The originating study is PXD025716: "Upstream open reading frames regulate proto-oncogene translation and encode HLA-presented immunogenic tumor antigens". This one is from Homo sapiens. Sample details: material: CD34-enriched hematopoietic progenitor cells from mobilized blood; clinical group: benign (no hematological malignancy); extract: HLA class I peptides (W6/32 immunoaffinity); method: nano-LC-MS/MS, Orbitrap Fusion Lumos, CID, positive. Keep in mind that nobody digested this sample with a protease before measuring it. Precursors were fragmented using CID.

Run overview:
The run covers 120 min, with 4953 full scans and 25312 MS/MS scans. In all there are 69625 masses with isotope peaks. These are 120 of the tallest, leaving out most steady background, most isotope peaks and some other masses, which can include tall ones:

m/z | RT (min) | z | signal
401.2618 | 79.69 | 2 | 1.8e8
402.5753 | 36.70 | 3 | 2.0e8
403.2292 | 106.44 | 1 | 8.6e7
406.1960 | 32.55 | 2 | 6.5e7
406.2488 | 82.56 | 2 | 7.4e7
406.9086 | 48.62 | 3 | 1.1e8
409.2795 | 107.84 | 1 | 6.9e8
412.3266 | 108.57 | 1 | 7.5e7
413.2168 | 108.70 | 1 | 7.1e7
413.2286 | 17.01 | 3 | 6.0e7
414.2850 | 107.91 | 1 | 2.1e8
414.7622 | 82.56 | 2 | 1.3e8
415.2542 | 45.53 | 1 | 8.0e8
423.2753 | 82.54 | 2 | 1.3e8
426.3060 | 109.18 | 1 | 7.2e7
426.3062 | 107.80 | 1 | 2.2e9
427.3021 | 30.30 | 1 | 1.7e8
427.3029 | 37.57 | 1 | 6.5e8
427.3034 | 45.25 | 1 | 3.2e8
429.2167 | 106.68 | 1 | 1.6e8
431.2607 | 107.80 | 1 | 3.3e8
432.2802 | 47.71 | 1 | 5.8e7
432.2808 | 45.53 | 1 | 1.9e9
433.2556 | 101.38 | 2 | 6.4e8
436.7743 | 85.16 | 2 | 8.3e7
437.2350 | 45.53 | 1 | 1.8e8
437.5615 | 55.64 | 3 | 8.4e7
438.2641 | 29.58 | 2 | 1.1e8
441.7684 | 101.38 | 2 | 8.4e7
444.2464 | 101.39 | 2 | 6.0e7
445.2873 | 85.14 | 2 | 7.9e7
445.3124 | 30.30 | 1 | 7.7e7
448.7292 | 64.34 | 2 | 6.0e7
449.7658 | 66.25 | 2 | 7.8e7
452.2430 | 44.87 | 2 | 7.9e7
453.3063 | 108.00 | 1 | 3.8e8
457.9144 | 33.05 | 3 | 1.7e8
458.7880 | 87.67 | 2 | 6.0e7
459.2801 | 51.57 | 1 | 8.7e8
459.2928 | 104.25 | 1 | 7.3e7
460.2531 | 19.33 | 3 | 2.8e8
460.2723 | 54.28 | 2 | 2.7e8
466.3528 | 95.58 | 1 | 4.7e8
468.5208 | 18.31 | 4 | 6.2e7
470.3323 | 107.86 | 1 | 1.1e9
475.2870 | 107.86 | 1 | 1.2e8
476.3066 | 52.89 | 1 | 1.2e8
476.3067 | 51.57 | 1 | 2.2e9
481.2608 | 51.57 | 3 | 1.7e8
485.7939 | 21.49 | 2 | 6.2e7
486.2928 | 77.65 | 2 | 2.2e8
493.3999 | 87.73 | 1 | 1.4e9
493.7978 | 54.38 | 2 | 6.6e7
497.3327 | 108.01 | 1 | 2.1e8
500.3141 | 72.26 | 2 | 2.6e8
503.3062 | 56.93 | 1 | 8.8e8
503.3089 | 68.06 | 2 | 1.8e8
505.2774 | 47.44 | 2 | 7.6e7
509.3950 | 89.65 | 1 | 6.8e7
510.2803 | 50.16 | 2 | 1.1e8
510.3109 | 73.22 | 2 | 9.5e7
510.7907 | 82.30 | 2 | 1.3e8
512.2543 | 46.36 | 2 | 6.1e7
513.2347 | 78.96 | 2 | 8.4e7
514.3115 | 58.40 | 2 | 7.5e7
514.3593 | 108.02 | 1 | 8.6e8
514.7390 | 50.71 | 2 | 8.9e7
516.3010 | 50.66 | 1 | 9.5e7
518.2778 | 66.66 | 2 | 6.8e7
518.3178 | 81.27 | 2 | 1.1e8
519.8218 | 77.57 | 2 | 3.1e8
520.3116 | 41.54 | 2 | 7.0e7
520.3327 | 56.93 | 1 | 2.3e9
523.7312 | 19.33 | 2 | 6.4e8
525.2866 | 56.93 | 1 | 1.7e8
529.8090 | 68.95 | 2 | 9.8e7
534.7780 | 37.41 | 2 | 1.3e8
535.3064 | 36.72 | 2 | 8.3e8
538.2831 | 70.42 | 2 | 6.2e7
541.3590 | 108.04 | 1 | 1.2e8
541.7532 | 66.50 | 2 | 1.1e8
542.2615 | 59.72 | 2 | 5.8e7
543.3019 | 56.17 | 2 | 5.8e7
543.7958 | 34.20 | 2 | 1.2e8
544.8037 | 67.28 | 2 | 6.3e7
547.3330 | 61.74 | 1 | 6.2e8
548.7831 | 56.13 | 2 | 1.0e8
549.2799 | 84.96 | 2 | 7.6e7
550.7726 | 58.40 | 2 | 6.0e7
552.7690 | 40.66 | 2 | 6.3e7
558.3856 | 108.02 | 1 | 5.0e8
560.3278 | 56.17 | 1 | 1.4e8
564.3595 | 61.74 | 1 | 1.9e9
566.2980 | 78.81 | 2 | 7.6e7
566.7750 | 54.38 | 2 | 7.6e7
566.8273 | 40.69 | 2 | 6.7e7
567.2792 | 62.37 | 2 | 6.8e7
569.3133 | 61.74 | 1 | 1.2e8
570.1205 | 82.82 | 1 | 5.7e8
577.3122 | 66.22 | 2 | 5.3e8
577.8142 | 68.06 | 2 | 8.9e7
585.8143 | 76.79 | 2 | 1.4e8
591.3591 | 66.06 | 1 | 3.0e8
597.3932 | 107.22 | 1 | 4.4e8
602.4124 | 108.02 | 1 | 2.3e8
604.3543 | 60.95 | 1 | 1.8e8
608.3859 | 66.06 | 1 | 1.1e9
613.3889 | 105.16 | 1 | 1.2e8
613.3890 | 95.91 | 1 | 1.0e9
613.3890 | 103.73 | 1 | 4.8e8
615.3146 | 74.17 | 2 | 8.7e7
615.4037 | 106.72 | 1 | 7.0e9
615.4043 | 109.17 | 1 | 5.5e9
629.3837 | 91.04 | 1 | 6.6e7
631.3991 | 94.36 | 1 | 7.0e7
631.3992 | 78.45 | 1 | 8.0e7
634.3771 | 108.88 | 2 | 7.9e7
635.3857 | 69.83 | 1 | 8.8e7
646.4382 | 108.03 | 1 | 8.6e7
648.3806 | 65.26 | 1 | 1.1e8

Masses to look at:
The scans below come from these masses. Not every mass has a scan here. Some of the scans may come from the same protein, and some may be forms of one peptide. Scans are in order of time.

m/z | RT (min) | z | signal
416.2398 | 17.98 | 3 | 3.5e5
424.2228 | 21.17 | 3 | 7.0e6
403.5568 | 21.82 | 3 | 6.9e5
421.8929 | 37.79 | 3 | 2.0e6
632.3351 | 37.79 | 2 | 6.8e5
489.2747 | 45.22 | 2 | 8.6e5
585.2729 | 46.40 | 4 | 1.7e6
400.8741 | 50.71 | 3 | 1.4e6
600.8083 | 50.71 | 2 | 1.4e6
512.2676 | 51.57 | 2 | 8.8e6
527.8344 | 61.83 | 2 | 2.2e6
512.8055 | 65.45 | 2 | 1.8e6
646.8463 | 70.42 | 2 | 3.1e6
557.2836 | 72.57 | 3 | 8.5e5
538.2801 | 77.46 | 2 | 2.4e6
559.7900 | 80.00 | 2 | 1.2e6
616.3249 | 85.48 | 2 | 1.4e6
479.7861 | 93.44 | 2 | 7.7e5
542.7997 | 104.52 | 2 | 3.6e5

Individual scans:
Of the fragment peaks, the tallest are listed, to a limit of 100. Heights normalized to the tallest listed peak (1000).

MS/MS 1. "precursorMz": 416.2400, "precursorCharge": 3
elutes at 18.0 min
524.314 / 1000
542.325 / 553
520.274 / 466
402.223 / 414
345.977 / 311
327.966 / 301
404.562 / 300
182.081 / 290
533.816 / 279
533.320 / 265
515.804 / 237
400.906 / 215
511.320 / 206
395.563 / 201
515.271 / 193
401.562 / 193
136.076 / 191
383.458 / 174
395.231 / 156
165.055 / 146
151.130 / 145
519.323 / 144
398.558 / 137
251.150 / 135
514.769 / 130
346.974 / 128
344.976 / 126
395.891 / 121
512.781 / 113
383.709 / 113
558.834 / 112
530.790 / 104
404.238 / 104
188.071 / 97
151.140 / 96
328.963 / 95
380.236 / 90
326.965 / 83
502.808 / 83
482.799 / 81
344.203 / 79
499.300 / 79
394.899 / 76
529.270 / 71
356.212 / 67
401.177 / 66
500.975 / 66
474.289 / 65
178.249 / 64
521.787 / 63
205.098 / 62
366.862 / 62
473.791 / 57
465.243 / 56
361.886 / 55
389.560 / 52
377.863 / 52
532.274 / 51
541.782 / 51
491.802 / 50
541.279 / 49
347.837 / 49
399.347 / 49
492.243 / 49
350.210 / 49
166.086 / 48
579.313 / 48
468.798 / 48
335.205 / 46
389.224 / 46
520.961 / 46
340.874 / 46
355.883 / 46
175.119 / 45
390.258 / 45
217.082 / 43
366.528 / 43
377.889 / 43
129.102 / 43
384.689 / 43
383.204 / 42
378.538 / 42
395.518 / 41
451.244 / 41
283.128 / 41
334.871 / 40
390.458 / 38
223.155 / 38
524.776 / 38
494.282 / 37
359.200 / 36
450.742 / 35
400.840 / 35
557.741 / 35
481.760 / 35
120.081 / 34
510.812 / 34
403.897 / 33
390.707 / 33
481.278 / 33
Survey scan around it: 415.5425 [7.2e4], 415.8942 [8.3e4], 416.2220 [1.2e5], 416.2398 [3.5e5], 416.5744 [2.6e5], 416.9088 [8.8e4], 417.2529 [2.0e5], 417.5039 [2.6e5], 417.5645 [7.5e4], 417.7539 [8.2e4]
Peak assignments: [(120.08, "F immonium"), (136.08, "Y immonium"), (182.08, "y1"), (283.13, "y2"), (473.79, "b7-18^2+"), (474.29, "b7-17^2+"), (481.76, "y7^2+"), (482.80, "b7^2+"), (524.31, "b8-18^2+"), (533.32, "b4")]
Likeliest peptide: KRTFRKFTY - very likely

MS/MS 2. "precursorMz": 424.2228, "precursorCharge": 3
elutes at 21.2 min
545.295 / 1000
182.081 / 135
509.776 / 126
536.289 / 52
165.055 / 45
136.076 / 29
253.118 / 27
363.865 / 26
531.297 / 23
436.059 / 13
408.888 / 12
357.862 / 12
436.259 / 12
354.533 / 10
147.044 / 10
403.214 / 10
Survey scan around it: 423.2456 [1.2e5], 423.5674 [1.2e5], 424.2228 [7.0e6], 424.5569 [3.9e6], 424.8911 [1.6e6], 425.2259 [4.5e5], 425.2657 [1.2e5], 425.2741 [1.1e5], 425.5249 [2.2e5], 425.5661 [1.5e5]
Peak assignments: [(136.08, "Y immonium"), (182.08, "y1"), (253.12, "y2"), (509.78, "b8^2+"), (536.29, "b9-18^2+"), (545.30, "b9^2+")]
Likeliest peptide: RRKDFVSEAY - toss-up

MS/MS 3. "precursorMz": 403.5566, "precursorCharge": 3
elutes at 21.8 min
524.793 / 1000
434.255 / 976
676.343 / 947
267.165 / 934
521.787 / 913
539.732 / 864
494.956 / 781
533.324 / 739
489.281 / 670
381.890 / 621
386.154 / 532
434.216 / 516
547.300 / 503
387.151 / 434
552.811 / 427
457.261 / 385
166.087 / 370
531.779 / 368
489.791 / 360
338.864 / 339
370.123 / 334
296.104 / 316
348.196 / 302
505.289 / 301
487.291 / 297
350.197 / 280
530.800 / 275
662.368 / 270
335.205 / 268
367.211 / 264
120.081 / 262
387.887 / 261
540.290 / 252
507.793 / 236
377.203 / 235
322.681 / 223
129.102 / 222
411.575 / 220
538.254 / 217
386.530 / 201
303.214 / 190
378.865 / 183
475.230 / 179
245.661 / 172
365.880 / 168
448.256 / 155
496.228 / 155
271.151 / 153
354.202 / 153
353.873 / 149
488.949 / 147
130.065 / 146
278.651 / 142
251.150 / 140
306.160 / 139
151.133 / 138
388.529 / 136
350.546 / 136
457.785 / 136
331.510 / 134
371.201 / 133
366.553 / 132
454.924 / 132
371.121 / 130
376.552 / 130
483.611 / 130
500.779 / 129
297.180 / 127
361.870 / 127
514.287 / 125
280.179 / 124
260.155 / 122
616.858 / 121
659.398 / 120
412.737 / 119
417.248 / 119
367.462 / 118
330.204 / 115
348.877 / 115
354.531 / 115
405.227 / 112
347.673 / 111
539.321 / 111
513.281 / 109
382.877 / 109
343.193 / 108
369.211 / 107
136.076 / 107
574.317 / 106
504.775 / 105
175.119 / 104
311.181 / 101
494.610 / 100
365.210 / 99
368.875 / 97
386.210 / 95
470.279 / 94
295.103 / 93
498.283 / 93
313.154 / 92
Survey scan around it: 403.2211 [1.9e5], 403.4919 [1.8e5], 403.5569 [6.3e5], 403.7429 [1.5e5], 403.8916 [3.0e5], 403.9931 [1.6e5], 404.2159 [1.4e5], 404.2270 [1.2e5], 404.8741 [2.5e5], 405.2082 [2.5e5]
Peak assignments: [(129.10, "y1-18"), (136.08, "Y immonium"), (267.17, "y4^2+"), (271.15, "b2"), (303.21, "y2"), (322.68, "y5-18^2+"), (434.22, "b3"), (434.26, "y3"), (531.78, "b8^2+"), (533.32, "y4"), (547.30, "b4"), (662.37, "y5"), (676.34, "b5")]
Likeliest peptide: NRYLEVMRK - near certain

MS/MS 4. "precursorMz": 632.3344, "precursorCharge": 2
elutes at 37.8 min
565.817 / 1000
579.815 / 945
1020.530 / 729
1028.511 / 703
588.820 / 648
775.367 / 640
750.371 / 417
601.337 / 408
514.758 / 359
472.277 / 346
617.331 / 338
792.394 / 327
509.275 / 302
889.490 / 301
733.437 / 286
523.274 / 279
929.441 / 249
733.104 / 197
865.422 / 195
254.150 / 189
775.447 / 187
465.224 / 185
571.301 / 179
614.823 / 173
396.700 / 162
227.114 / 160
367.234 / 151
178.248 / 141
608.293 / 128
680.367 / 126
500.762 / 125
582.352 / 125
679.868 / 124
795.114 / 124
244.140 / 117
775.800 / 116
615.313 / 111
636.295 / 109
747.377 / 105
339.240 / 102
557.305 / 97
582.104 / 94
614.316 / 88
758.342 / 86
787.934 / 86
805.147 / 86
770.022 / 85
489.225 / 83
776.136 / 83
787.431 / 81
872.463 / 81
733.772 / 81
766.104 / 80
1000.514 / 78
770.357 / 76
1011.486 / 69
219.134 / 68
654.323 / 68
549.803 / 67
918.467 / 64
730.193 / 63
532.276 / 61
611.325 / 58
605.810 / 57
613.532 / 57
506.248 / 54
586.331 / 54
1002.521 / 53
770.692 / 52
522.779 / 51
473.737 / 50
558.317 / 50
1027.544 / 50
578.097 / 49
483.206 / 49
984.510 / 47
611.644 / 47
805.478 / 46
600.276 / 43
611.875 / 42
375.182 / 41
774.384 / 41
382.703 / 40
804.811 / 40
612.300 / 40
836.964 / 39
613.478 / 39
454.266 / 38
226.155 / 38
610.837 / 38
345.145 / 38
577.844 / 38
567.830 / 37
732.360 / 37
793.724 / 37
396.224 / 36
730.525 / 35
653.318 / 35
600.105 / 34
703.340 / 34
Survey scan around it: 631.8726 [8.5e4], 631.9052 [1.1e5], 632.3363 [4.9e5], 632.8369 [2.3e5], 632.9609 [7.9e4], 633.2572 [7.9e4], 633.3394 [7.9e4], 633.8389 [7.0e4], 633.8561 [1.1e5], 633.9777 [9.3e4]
Peak assignments: [(219.13, "y2"), (227.11, "b2-17"), (244.14, "b2"), (254.15, "int PGV"), (367.23, "int PGVL"), (375.18, "b3"), (396.70, "b6^2+"), (454.27, "y5-18"), (465.22, "b8-17^2+"), (472.28, "y5"), (473.74, "b8^2+"), (489.23, "b4"), (514.76, "b9-17^2+"), (523.27, "b9^2+"), (571.30, "b10-17^2+"), (579.82, "b10^2+"), (588.82, "y10^2+"), (636.30, "b5"), (774.38, "b6-18"), (775.37, "b6-17"), (775.45, "y7"), (792.39, "b6"), (872.46, "y8-17"), (889.49, "y8"), (929.44, "b8-17"), (1002.52, "y9-18"), (1020.53, "y9"), (1028.51, "b9-17")]
Likeliest peptide: SRMNFRPGVLS - near certain

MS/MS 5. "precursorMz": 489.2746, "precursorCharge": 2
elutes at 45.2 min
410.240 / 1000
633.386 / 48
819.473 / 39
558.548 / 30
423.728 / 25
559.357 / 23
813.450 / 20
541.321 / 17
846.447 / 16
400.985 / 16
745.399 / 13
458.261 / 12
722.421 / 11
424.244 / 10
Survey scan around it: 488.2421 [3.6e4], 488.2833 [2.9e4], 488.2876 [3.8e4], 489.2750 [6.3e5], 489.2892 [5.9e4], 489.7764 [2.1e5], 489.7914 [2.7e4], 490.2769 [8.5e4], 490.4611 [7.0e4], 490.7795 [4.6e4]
Peak assignments: [(410.24, "y7^2+"), (423.73, "b8^2+"), (559.36, "y5"), (722.42, "y6"), (745.40, "b7"), (819.47, "y7"), (846.45, "b8")]
Likeliest peptide: SAPYGRITL - near certain

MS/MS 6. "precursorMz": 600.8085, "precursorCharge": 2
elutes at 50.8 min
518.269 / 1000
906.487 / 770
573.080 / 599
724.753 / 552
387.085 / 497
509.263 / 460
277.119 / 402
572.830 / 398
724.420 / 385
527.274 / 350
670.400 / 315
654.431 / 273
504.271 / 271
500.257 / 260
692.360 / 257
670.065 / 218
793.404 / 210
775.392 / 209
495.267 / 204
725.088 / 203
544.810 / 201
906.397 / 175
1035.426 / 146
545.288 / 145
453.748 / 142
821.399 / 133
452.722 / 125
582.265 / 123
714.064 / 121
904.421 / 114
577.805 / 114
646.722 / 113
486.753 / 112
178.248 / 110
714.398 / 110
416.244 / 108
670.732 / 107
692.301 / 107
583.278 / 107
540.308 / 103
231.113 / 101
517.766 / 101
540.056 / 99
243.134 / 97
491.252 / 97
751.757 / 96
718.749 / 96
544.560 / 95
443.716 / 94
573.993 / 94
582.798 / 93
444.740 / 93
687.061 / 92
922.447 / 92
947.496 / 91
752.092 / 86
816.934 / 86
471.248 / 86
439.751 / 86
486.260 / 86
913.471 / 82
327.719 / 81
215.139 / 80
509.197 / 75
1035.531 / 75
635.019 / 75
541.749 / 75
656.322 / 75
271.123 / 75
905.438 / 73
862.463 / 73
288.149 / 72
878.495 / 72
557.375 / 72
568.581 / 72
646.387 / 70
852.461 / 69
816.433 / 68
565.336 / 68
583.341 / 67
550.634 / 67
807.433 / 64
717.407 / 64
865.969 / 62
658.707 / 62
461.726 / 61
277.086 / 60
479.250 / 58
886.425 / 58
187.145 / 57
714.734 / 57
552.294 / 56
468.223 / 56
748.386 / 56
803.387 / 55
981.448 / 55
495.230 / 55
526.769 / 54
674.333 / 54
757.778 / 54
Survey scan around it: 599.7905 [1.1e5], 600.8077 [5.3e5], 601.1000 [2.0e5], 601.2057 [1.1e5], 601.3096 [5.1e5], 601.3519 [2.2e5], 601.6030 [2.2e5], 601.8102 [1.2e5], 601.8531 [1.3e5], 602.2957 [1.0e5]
Peak assignments: [(271.12, "b2-17"), (277.12, "y2-18"), (288.15, "b2"), (416.24, "b3"), (444.74, "b7-18^2+"), (453.75, "b7^2+"), (491.25, "y4-18"), (509.26, "y4"), (518.27, "b8^2+"), (526.77, "y8-17^2+"), (527.27, "b4-18"), (545.29, "b4"), (656.32, "y5"), (692.36, "b5"), (775.39, "b6-18"), (793.40, "b6"), (878.50, "a7"), (906.49, "b7"), (913.47, "y7"), (1035.53, "b8")]
Likeliest peptide: MRKEFTLEF - near certain

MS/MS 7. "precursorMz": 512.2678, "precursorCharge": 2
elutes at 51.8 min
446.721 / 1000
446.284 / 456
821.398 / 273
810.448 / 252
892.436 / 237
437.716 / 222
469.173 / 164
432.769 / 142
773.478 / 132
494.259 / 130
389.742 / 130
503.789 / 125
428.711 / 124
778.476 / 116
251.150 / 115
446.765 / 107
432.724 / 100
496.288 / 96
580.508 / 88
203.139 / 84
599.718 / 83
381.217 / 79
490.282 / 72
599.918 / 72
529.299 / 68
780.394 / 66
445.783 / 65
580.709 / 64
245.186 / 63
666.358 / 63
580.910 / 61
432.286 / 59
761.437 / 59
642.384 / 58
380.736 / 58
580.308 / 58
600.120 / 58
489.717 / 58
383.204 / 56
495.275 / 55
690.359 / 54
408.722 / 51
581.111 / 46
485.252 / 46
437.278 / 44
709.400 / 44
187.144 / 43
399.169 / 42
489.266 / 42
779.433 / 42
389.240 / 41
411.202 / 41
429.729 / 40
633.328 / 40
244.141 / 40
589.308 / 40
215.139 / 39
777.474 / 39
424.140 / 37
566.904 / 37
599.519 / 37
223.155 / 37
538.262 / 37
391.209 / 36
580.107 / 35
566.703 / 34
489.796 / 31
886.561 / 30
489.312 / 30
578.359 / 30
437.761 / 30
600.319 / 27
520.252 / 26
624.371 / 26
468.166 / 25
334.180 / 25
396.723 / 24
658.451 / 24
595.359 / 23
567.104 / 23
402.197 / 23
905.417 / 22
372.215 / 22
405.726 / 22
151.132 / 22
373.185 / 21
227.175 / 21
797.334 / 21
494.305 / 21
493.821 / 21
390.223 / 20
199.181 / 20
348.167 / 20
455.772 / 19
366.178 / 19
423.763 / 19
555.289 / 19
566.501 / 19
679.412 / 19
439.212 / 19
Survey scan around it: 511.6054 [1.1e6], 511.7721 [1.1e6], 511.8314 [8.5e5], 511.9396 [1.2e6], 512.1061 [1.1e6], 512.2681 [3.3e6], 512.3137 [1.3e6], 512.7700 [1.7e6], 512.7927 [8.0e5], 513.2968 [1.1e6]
Peak assignments: [(203.14, "y2"), (244.14, "b2"), (334.18, "y3"), (391.21, "b3"), (402.20, "b7-18^2+"), (411.20, "b7^2+"), (437.72, "b8-18^2+"), (446.72, "b8^2+"), (589.31, "b5"), (633.33, "y6"), (690.36, "b6"), (780.39, "y7"), (821.40, "b7"), (892.44, "b8")]
Likeliest peptide: SRFPTTMAL - near certain

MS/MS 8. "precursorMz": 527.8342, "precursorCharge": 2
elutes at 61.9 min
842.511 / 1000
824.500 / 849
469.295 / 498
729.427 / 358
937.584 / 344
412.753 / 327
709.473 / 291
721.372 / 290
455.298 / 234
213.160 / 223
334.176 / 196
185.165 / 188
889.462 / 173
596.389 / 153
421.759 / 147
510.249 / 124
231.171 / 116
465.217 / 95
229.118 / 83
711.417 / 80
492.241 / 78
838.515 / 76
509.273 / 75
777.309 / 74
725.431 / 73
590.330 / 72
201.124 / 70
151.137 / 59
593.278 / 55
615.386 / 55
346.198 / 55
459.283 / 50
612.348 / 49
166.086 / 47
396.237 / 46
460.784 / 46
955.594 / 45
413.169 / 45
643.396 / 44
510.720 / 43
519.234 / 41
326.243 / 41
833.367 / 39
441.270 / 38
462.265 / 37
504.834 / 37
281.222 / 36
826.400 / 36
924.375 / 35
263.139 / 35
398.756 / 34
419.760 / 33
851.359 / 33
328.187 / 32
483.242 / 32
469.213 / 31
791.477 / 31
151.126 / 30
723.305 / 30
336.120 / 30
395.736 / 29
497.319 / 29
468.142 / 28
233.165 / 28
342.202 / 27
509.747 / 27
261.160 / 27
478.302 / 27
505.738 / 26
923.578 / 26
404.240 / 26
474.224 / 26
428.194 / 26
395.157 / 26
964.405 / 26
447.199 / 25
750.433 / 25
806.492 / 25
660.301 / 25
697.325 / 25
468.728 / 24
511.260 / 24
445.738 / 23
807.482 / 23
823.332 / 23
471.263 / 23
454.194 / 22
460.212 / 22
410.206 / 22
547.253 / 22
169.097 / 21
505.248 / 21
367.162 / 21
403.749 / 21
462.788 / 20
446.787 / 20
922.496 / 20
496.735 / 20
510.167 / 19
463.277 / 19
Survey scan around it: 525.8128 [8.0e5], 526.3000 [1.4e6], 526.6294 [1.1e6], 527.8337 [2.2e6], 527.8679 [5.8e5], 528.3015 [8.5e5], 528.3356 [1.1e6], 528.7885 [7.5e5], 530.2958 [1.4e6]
Peak assignments: [(185.17, "a2"), (201.12, "int ID-28"), (213.16, "b2"), (229.12, "int ID"), (231.17, "y2"), (326.24, "b3"), (328.19, "y3-18"), (342.20, "int IDL"), (346.20, "y3"), (403.75, "b7-18^2+"), (404.24, "b7-17^2+"), (412.75, "b7^2+"), (421.76, "y7^2+"), (441.27, "y4-18"), (459.28, "y4"), (460.78, "b8-17^2+"), (469.30, "b8^2+"), (478.30, "y8^2+"), (497.32, "int LINR"), (596.39, "b5"), (615.39, "y5"), (709.47, "b6"), (711.42, "y6-18"), (729.43, "y6"), (806.49, "b7-18"), (824.50, "b7"), (842.51, "y7"), (937.58, "b8"), (955.59, "y8")]
Likeliest peptide: VLINRIDLV - near certain
Probable second peptide in the scan: KYGIQMPAF (2+), giving y1 166.09, y3 334.18, y4 465.22, b5 590.33, y5 593.28, b6 721.37, b8 889.46

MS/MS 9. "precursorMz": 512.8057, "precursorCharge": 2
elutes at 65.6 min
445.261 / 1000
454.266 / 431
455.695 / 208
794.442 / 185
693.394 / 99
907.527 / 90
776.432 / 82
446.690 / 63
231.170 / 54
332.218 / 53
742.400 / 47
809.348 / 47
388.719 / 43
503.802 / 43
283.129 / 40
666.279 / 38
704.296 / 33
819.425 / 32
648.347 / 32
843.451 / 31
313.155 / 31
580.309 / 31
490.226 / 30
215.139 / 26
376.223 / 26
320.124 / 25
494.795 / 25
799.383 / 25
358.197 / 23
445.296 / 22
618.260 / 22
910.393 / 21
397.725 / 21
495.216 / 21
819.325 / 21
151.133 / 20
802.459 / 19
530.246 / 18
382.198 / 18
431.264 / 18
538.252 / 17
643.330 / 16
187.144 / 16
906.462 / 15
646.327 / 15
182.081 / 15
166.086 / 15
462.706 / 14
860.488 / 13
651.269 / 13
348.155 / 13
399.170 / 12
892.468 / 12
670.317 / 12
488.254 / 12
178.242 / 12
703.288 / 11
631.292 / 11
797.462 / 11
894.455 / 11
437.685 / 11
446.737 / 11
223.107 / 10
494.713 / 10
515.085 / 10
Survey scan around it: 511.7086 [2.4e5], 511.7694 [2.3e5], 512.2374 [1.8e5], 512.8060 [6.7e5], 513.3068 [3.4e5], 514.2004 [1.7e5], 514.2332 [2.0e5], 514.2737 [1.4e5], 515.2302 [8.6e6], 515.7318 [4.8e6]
Peak assignments: [(187.14, "int LT-28"), (215.14, "int LT"), (231.17, "y2"), (332.22, "y3"), (388.72, "b7-18^2+"), (397.73, "b7^2+"), (445.26, "b8-18^2+"), (454.27, "b8^2+"), (503.80, "p-18^2+"), (580.31, "b5"), (693.39, "b6"), (776.43, "b7-18"), (794.44, "b7"), (907.53, "b8")]
Likeliest peptide: HLTEVLTLV - likely or ELSHLLTLV - long shot

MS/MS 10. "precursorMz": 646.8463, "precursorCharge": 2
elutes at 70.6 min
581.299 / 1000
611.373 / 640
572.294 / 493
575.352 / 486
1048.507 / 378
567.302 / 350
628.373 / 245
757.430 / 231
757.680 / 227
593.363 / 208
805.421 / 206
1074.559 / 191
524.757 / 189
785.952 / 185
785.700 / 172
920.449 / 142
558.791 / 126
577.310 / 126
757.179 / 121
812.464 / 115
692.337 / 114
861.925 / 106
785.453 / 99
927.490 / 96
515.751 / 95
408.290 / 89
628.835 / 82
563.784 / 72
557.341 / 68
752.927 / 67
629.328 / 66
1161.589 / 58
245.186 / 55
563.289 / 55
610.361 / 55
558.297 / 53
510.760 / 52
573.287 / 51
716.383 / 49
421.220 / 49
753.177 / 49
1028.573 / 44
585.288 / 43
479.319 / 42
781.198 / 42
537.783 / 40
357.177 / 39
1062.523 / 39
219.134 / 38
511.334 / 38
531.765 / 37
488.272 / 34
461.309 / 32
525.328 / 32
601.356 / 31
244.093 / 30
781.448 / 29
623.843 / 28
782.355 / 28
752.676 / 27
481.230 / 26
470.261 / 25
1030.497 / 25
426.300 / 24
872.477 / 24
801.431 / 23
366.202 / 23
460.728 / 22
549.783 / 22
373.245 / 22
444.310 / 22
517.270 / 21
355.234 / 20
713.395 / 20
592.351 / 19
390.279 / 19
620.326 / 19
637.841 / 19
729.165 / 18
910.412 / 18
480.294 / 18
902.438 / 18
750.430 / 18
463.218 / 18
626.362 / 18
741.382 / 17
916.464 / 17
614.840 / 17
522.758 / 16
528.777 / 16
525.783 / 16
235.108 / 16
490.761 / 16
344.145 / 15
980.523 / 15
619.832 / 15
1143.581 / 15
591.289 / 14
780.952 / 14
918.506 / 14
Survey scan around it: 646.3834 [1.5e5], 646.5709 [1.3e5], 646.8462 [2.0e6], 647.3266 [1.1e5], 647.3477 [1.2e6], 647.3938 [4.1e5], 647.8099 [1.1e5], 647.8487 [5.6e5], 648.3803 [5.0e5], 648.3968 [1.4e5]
Peak assignments: [(245.19, "y2"), (344.15, "int DLD"), (355.23, "y3-18"), (357.18, "int LDQ"), (373.25, "y3"), (421.22, "b3"), (460.73, "b8^2+"), (470.26, "y4-18"), (488.27, "y4"), (515.75, "b9-18^2+"), (524.76, "b9^2+"), (572.29, "b10-18^2+"), (577.31, "b5"), (581.30, "b10^2+"), (601.36, "y5"), (637.84, "p-18^2+"), (692.34, "b6"), (716.38, "y6"), (805.42, "b7"), (872.48, "y8"), (902.44, "b8-18"), (920.45, "b8"), (1028.57, "y9"), (1030.50, "b9-18"), (1048.51, "b9"), (1143.58, "b10-18"), (1161.59, "b10")]
Likeliest peptide: TYRGVDLDQLL - near certain

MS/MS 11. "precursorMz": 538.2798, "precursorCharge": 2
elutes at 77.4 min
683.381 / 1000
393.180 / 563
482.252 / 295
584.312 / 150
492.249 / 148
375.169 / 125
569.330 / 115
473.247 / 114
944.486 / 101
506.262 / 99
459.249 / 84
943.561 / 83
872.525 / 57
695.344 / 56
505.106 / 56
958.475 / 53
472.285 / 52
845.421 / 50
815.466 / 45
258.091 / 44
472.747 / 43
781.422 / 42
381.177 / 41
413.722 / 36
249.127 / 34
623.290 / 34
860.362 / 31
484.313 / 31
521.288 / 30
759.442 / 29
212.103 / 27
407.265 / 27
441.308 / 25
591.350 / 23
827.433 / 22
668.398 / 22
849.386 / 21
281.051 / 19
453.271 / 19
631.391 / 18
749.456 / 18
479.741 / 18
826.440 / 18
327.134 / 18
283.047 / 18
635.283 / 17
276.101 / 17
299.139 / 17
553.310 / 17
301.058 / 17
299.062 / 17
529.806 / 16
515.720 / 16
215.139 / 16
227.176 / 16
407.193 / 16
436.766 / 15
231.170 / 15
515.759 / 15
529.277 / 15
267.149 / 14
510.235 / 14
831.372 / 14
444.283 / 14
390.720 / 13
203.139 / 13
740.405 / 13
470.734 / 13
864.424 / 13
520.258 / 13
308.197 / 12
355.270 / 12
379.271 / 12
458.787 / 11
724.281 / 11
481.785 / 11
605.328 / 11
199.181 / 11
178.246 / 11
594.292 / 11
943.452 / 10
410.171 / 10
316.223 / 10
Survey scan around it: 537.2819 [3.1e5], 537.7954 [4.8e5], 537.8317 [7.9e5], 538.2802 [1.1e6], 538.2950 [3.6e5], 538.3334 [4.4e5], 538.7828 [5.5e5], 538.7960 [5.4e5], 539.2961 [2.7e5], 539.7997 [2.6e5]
Peak assignments: [(199.18, "a2"), (227.18, "b2"), (249.13, "y2"), (258.09, "int GSM-18"), (276.10, "int GSM"), (375.17, "y4-18"), (393.18, "y4"), (453.27, "b4"), (492.25, "y5"), (529.28, "p-18^2+"), (584.31, "b5"), (623.29, "y6"), (683.38, "b6"), (740.41, "b7"), (827.43, "b8"), (831.37, "y8-18"), (849.39, "y8"), (958.48, "b9")]
Likeliest peptide: ILPEMVGSMV - near certain
Probable second peptide in the scan: KLLEFQLAL (2+), giving y2 203.14, y3 316.22, b3 355.27, y4 444.28, b4 484.31, y5 591.35, b6 759.44, b7 872.53, b8 943.56

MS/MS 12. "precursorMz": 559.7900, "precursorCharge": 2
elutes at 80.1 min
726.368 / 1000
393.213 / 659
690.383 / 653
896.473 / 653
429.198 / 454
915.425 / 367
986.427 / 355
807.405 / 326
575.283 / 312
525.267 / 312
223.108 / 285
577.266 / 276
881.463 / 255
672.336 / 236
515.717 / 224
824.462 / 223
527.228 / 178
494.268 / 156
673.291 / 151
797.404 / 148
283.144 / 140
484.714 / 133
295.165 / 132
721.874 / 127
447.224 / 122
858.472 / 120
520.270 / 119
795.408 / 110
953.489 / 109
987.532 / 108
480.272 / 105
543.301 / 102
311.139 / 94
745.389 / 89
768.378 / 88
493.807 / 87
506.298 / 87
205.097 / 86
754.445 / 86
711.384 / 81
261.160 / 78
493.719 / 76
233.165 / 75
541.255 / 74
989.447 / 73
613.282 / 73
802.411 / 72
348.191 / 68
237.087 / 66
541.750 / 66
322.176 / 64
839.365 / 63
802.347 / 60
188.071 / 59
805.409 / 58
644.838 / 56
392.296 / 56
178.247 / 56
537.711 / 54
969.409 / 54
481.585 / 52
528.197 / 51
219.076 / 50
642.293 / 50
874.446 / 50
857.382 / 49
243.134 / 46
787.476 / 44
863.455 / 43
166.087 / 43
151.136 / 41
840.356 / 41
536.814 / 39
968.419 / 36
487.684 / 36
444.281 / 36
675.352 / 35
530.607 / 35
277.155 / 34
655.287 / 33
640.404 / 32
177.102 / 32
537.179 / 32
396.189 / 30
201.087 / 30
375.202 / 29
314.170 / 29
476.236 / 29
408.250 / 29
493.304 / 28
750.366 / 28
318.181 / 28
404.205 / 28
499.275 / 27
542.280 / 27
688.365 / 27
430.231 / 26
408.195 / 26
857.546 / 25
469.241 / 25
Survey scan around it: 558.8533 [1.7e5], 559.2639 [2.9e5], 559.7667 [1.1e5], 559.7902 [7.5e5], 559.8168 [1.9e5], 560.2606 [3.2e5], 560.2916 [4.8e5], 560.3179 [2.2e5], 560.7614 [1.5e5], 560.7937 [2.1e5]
Peak assignments: [(166.09, "y1"), (201.09, "b2"), (205.10, "y2-18"), (223.11, "y2"), (314.17, "b3"), (322.18, "y3"), (375.20, "y4-18"), (393.21, "y4"), (429.20, "b4"), (506.30, "y5"), (613.28, "b6"), (690.38, "y7"), (726.37, "b7"), (797.40, "b8"), (805.41, "y8"), (896.47, "b9"), (953.49, "b10")]
Likeliest peptide: AELDPSIAVGF - near certain

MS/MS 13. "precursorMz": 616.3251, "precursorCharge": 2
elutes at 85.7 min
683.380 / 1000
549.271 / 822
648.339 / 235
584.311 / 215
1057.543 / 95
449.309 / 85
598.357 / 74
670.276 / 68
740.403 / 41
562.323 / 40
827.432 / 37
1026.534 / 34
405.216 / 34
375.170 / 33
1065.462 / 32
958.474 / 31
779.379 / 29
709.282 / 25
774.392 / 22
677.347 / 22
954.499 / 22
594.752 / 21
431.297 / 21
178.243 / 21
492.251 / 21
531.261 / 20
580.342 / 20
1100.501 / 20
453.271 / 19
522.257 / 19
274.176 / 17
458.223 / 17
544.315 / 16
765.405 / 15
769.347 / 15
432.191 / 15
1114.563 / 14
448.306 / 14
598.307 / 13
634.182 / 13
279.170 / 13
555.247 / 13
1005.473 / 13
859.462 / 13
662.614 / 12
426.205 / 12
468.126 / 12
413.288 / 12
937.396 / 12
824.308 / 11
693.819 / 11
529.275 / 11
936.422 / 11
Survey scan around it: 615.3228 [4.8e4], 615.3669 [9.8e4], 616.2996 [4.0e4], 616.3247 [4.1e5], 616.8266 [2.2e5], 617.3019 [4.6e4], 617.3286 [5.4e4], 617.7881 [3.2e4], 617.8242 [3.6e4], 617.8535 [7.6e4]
Compared with scan 11, the neutral mass is about 156.09 Da heavier. Shared peaks include scan 11's b4, b5, b6, b7, b8 and b9. Moved by the same mass: scan 11's y2 to 405.22 (y4 here), y4 to 549.27 (y6 here), y5 to 648.34 (y7 here), y6 to 779.38 (y8 here), y8 to 1005.47 (y10 here).
Peak assignments: [(274.18, "y3"), (375.17, "int MVGS"), (405.22, "y4"), (453.27, "b4"), (492.25, "y5"), (531.26, "y6-18"), (549.27, "y6"), (584.31, "b5"), (648.34, "y7"), (683.38, "b6"), (740.40, "b7"), (779.38, "y8"), (827.43, "b8"), (958.47, "b9"), (1005.47, "y10"), (1057.54, "b10"), (1114.56, "b11")]
Likeliest peptide: ILPEMVGSMVGV - near certain

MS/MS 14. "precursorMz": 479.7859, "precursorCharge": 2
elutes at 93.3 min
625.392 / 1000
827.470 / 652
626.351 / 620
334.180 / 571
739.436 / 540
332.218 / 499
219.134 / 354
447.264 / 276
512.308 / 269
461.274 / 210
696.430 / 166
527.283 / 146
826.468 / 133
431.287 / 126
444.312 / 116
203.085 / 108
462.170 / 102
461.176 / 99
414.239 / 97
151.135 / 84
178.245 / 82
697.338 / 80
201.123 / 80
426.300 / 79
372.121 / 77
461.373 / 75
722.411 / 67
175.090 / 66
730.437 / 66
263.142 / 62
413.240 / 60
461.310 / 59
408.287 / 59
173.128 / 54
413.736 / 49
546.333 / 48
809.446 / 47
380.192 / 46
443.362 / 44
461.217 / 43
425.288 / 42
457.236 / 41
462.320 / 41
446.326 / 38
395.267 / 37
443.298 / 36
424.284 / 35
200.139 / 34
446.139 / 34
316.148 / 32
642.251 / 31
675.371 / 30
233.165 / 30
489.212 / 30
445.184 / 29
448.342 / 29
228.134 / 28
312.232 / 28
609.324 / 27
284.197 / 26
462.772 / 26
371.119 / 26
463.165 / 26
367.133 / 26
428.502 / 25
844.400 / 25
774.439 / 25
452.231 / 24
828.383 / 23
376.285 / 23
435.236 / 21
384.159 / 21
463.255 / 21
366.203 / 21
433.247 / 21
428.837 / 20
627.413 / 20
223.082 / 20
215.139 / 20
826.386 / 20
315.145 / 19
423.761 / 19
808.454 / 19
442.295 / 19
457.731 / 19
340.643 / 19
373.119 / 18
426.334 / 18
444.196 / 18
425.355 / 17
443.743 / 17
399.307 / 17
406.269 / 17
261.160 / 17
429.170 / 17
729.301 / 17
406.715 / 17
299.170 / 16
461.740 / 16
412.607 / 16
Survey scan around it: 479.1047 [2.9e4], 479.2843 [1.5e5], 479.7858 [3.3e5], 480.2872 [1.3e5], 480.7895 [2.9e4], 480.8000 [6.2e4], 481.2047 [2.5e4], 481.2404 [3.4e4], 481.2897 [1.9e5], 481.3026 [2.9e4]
Peak assignments: [(263.14, "y2"), (284.20, "b3"), (334.18, "y3"), (413.24, "b4"), (447.26, "y4"), (512.31, "b5"), (546.33, "y5"), (625.39, "b6"), (675.37, "y6"), (696.43, "b7"), (774.44, "y7"), (827.47, "b8")]
Likeliest peptide: ALVEVIAMI - near certain
Probable second peptide in the scan: NLADLVISI (2+), giving y2 219.13, b2 228.13, b3 299.17, y3 332.22, y4 431.29, b5 527.28, b6 626.35, y7 730.44, b7 739.44, b8 826.47

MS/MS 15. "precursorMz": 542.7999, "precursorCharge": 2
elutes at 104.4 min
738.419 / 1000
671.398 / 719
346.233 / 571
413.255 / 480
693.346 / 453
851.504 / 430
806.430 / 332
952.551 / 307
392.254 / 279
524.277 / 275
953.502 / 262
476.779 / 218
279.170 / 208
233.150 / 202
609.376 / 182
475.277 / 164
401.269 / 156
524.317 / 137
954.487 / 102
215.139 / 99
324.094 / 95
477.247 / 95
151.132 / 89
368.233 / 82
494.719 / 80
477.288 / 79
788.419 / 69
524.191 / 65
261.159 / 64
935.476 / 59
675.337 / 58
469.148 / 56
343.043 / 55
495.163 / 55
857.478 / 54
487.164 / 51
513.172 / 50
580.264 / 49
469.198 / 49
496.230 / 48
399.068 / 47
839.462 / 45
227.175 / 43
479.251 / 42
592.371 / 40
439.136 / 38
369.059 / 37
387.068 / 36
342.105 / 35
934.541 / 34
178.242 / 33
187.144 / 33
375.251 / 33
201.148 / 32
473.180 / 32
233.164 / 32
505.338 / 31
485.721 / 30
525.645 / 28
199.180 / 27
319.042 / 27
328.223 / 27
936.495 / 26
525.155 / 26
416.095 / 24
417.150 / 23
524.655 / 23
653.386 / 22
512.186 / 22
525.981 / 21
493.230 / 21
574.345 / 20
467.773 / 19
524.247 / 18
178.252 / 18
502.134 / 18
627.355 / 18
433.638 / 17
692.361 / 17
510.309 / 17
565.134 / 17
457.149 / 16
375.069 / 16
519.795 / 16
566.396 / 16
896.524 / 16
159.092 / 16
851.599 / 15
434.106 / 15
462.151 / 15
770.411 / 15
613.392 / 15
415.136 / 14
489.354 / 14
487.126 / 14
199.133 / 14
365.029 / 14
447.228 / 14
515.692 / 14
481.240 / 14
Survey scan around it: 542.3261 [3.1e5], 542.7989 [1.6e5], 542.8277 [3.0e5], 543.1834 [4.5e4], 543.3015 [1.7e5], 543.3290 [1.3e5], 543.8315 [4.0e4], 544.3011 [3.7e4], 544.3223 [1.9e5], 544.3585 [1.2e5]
Peak assignments: [(261.16, "y2-18"), (279.17, "y2"), (392.25, "y3"), (493.23, "b4"), (505.34, "y4"), (580.26, "b5"), (592.37, "y5"), (675.34, "b6-18"), (693.35, "b6"), (788.42, "b7-18"), (806.43, "b7"), (953.50, "b8")]
Likeliest peptide: YTLDSILFL - near certain

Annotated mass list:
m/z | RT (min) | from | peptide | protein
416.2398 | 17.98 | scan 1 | KRTFRKFTY | RPS15
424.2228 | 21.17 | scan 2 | RRKDFVSEAY (uncertain) | CYFIP1 (or a close relative), if the peptide is right
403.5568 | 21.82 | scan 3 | NRYLEVMRK | PTPA
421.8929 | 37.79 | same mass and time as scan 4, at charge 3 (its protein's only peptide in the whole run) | SRMNFRPGVLS | ITIH4 (rests on one peptide)
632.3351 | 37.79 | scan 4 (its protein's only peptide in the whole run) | SRMNFRPGVLS | ITIH4 (rests on one peptide)
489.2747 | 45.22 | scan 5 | SAPYGRITL | CYFIP1 (or a close relative)
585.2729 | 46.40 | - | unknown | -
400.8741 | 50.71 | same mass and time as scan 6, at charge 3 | MRKEFTLEF | ATP2A3
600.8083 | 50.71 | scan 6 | MRKEFTLEF | ATP2A3
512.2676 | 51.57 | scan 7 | SRFPTTMAL | ATP2A3
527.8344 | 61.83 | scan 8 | VLINRIDLV | CHD8
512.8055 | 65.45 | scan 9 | HLTEVLTLV (uncertain) | H6PD, if the peptide is right
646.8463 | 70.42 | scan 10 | TYRGVDLDQLL | RPS15
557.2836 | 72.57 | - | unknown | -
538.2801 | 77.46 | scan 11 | ILPEMVGSMV | RPS15
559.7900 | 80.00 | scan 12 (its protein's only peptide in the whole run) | AELDPSIAVGF | ATG4B (rests on one peptide)
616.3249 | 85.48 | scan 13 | ILPEMVGSMVGV | RPS15
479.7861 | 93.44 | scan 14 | ALVEVIAMI | CYFIP1
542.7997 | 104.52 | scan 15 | YTLDSILFL | CDC73

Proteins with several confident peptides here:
- Scans 1, 10, 11 and 13: 4 peptides of Small ribosomal subunit protein uS19 (RPS15, P62841). These scans cover residues 9-26 and 85-96 of its 145 residues.
- Scans 5 and 14: 2 peptides of Cytoplasmic FMR1-interacting protein 1 (CYFIP1, Q7L576). These scans cover residues 450-458 and 833-841 of its 1253 residues. 1 of the peptides could also come from a close relative. Scan 2 may belong here too.
- Scans 6 and 7: 2 peptides of Sarcoplasmic/endoplasmic reticulum calcium ATPase 3 (ATP2A3, Q93084). These scans cover residues 479-487 and 893-901 of its 999 residues.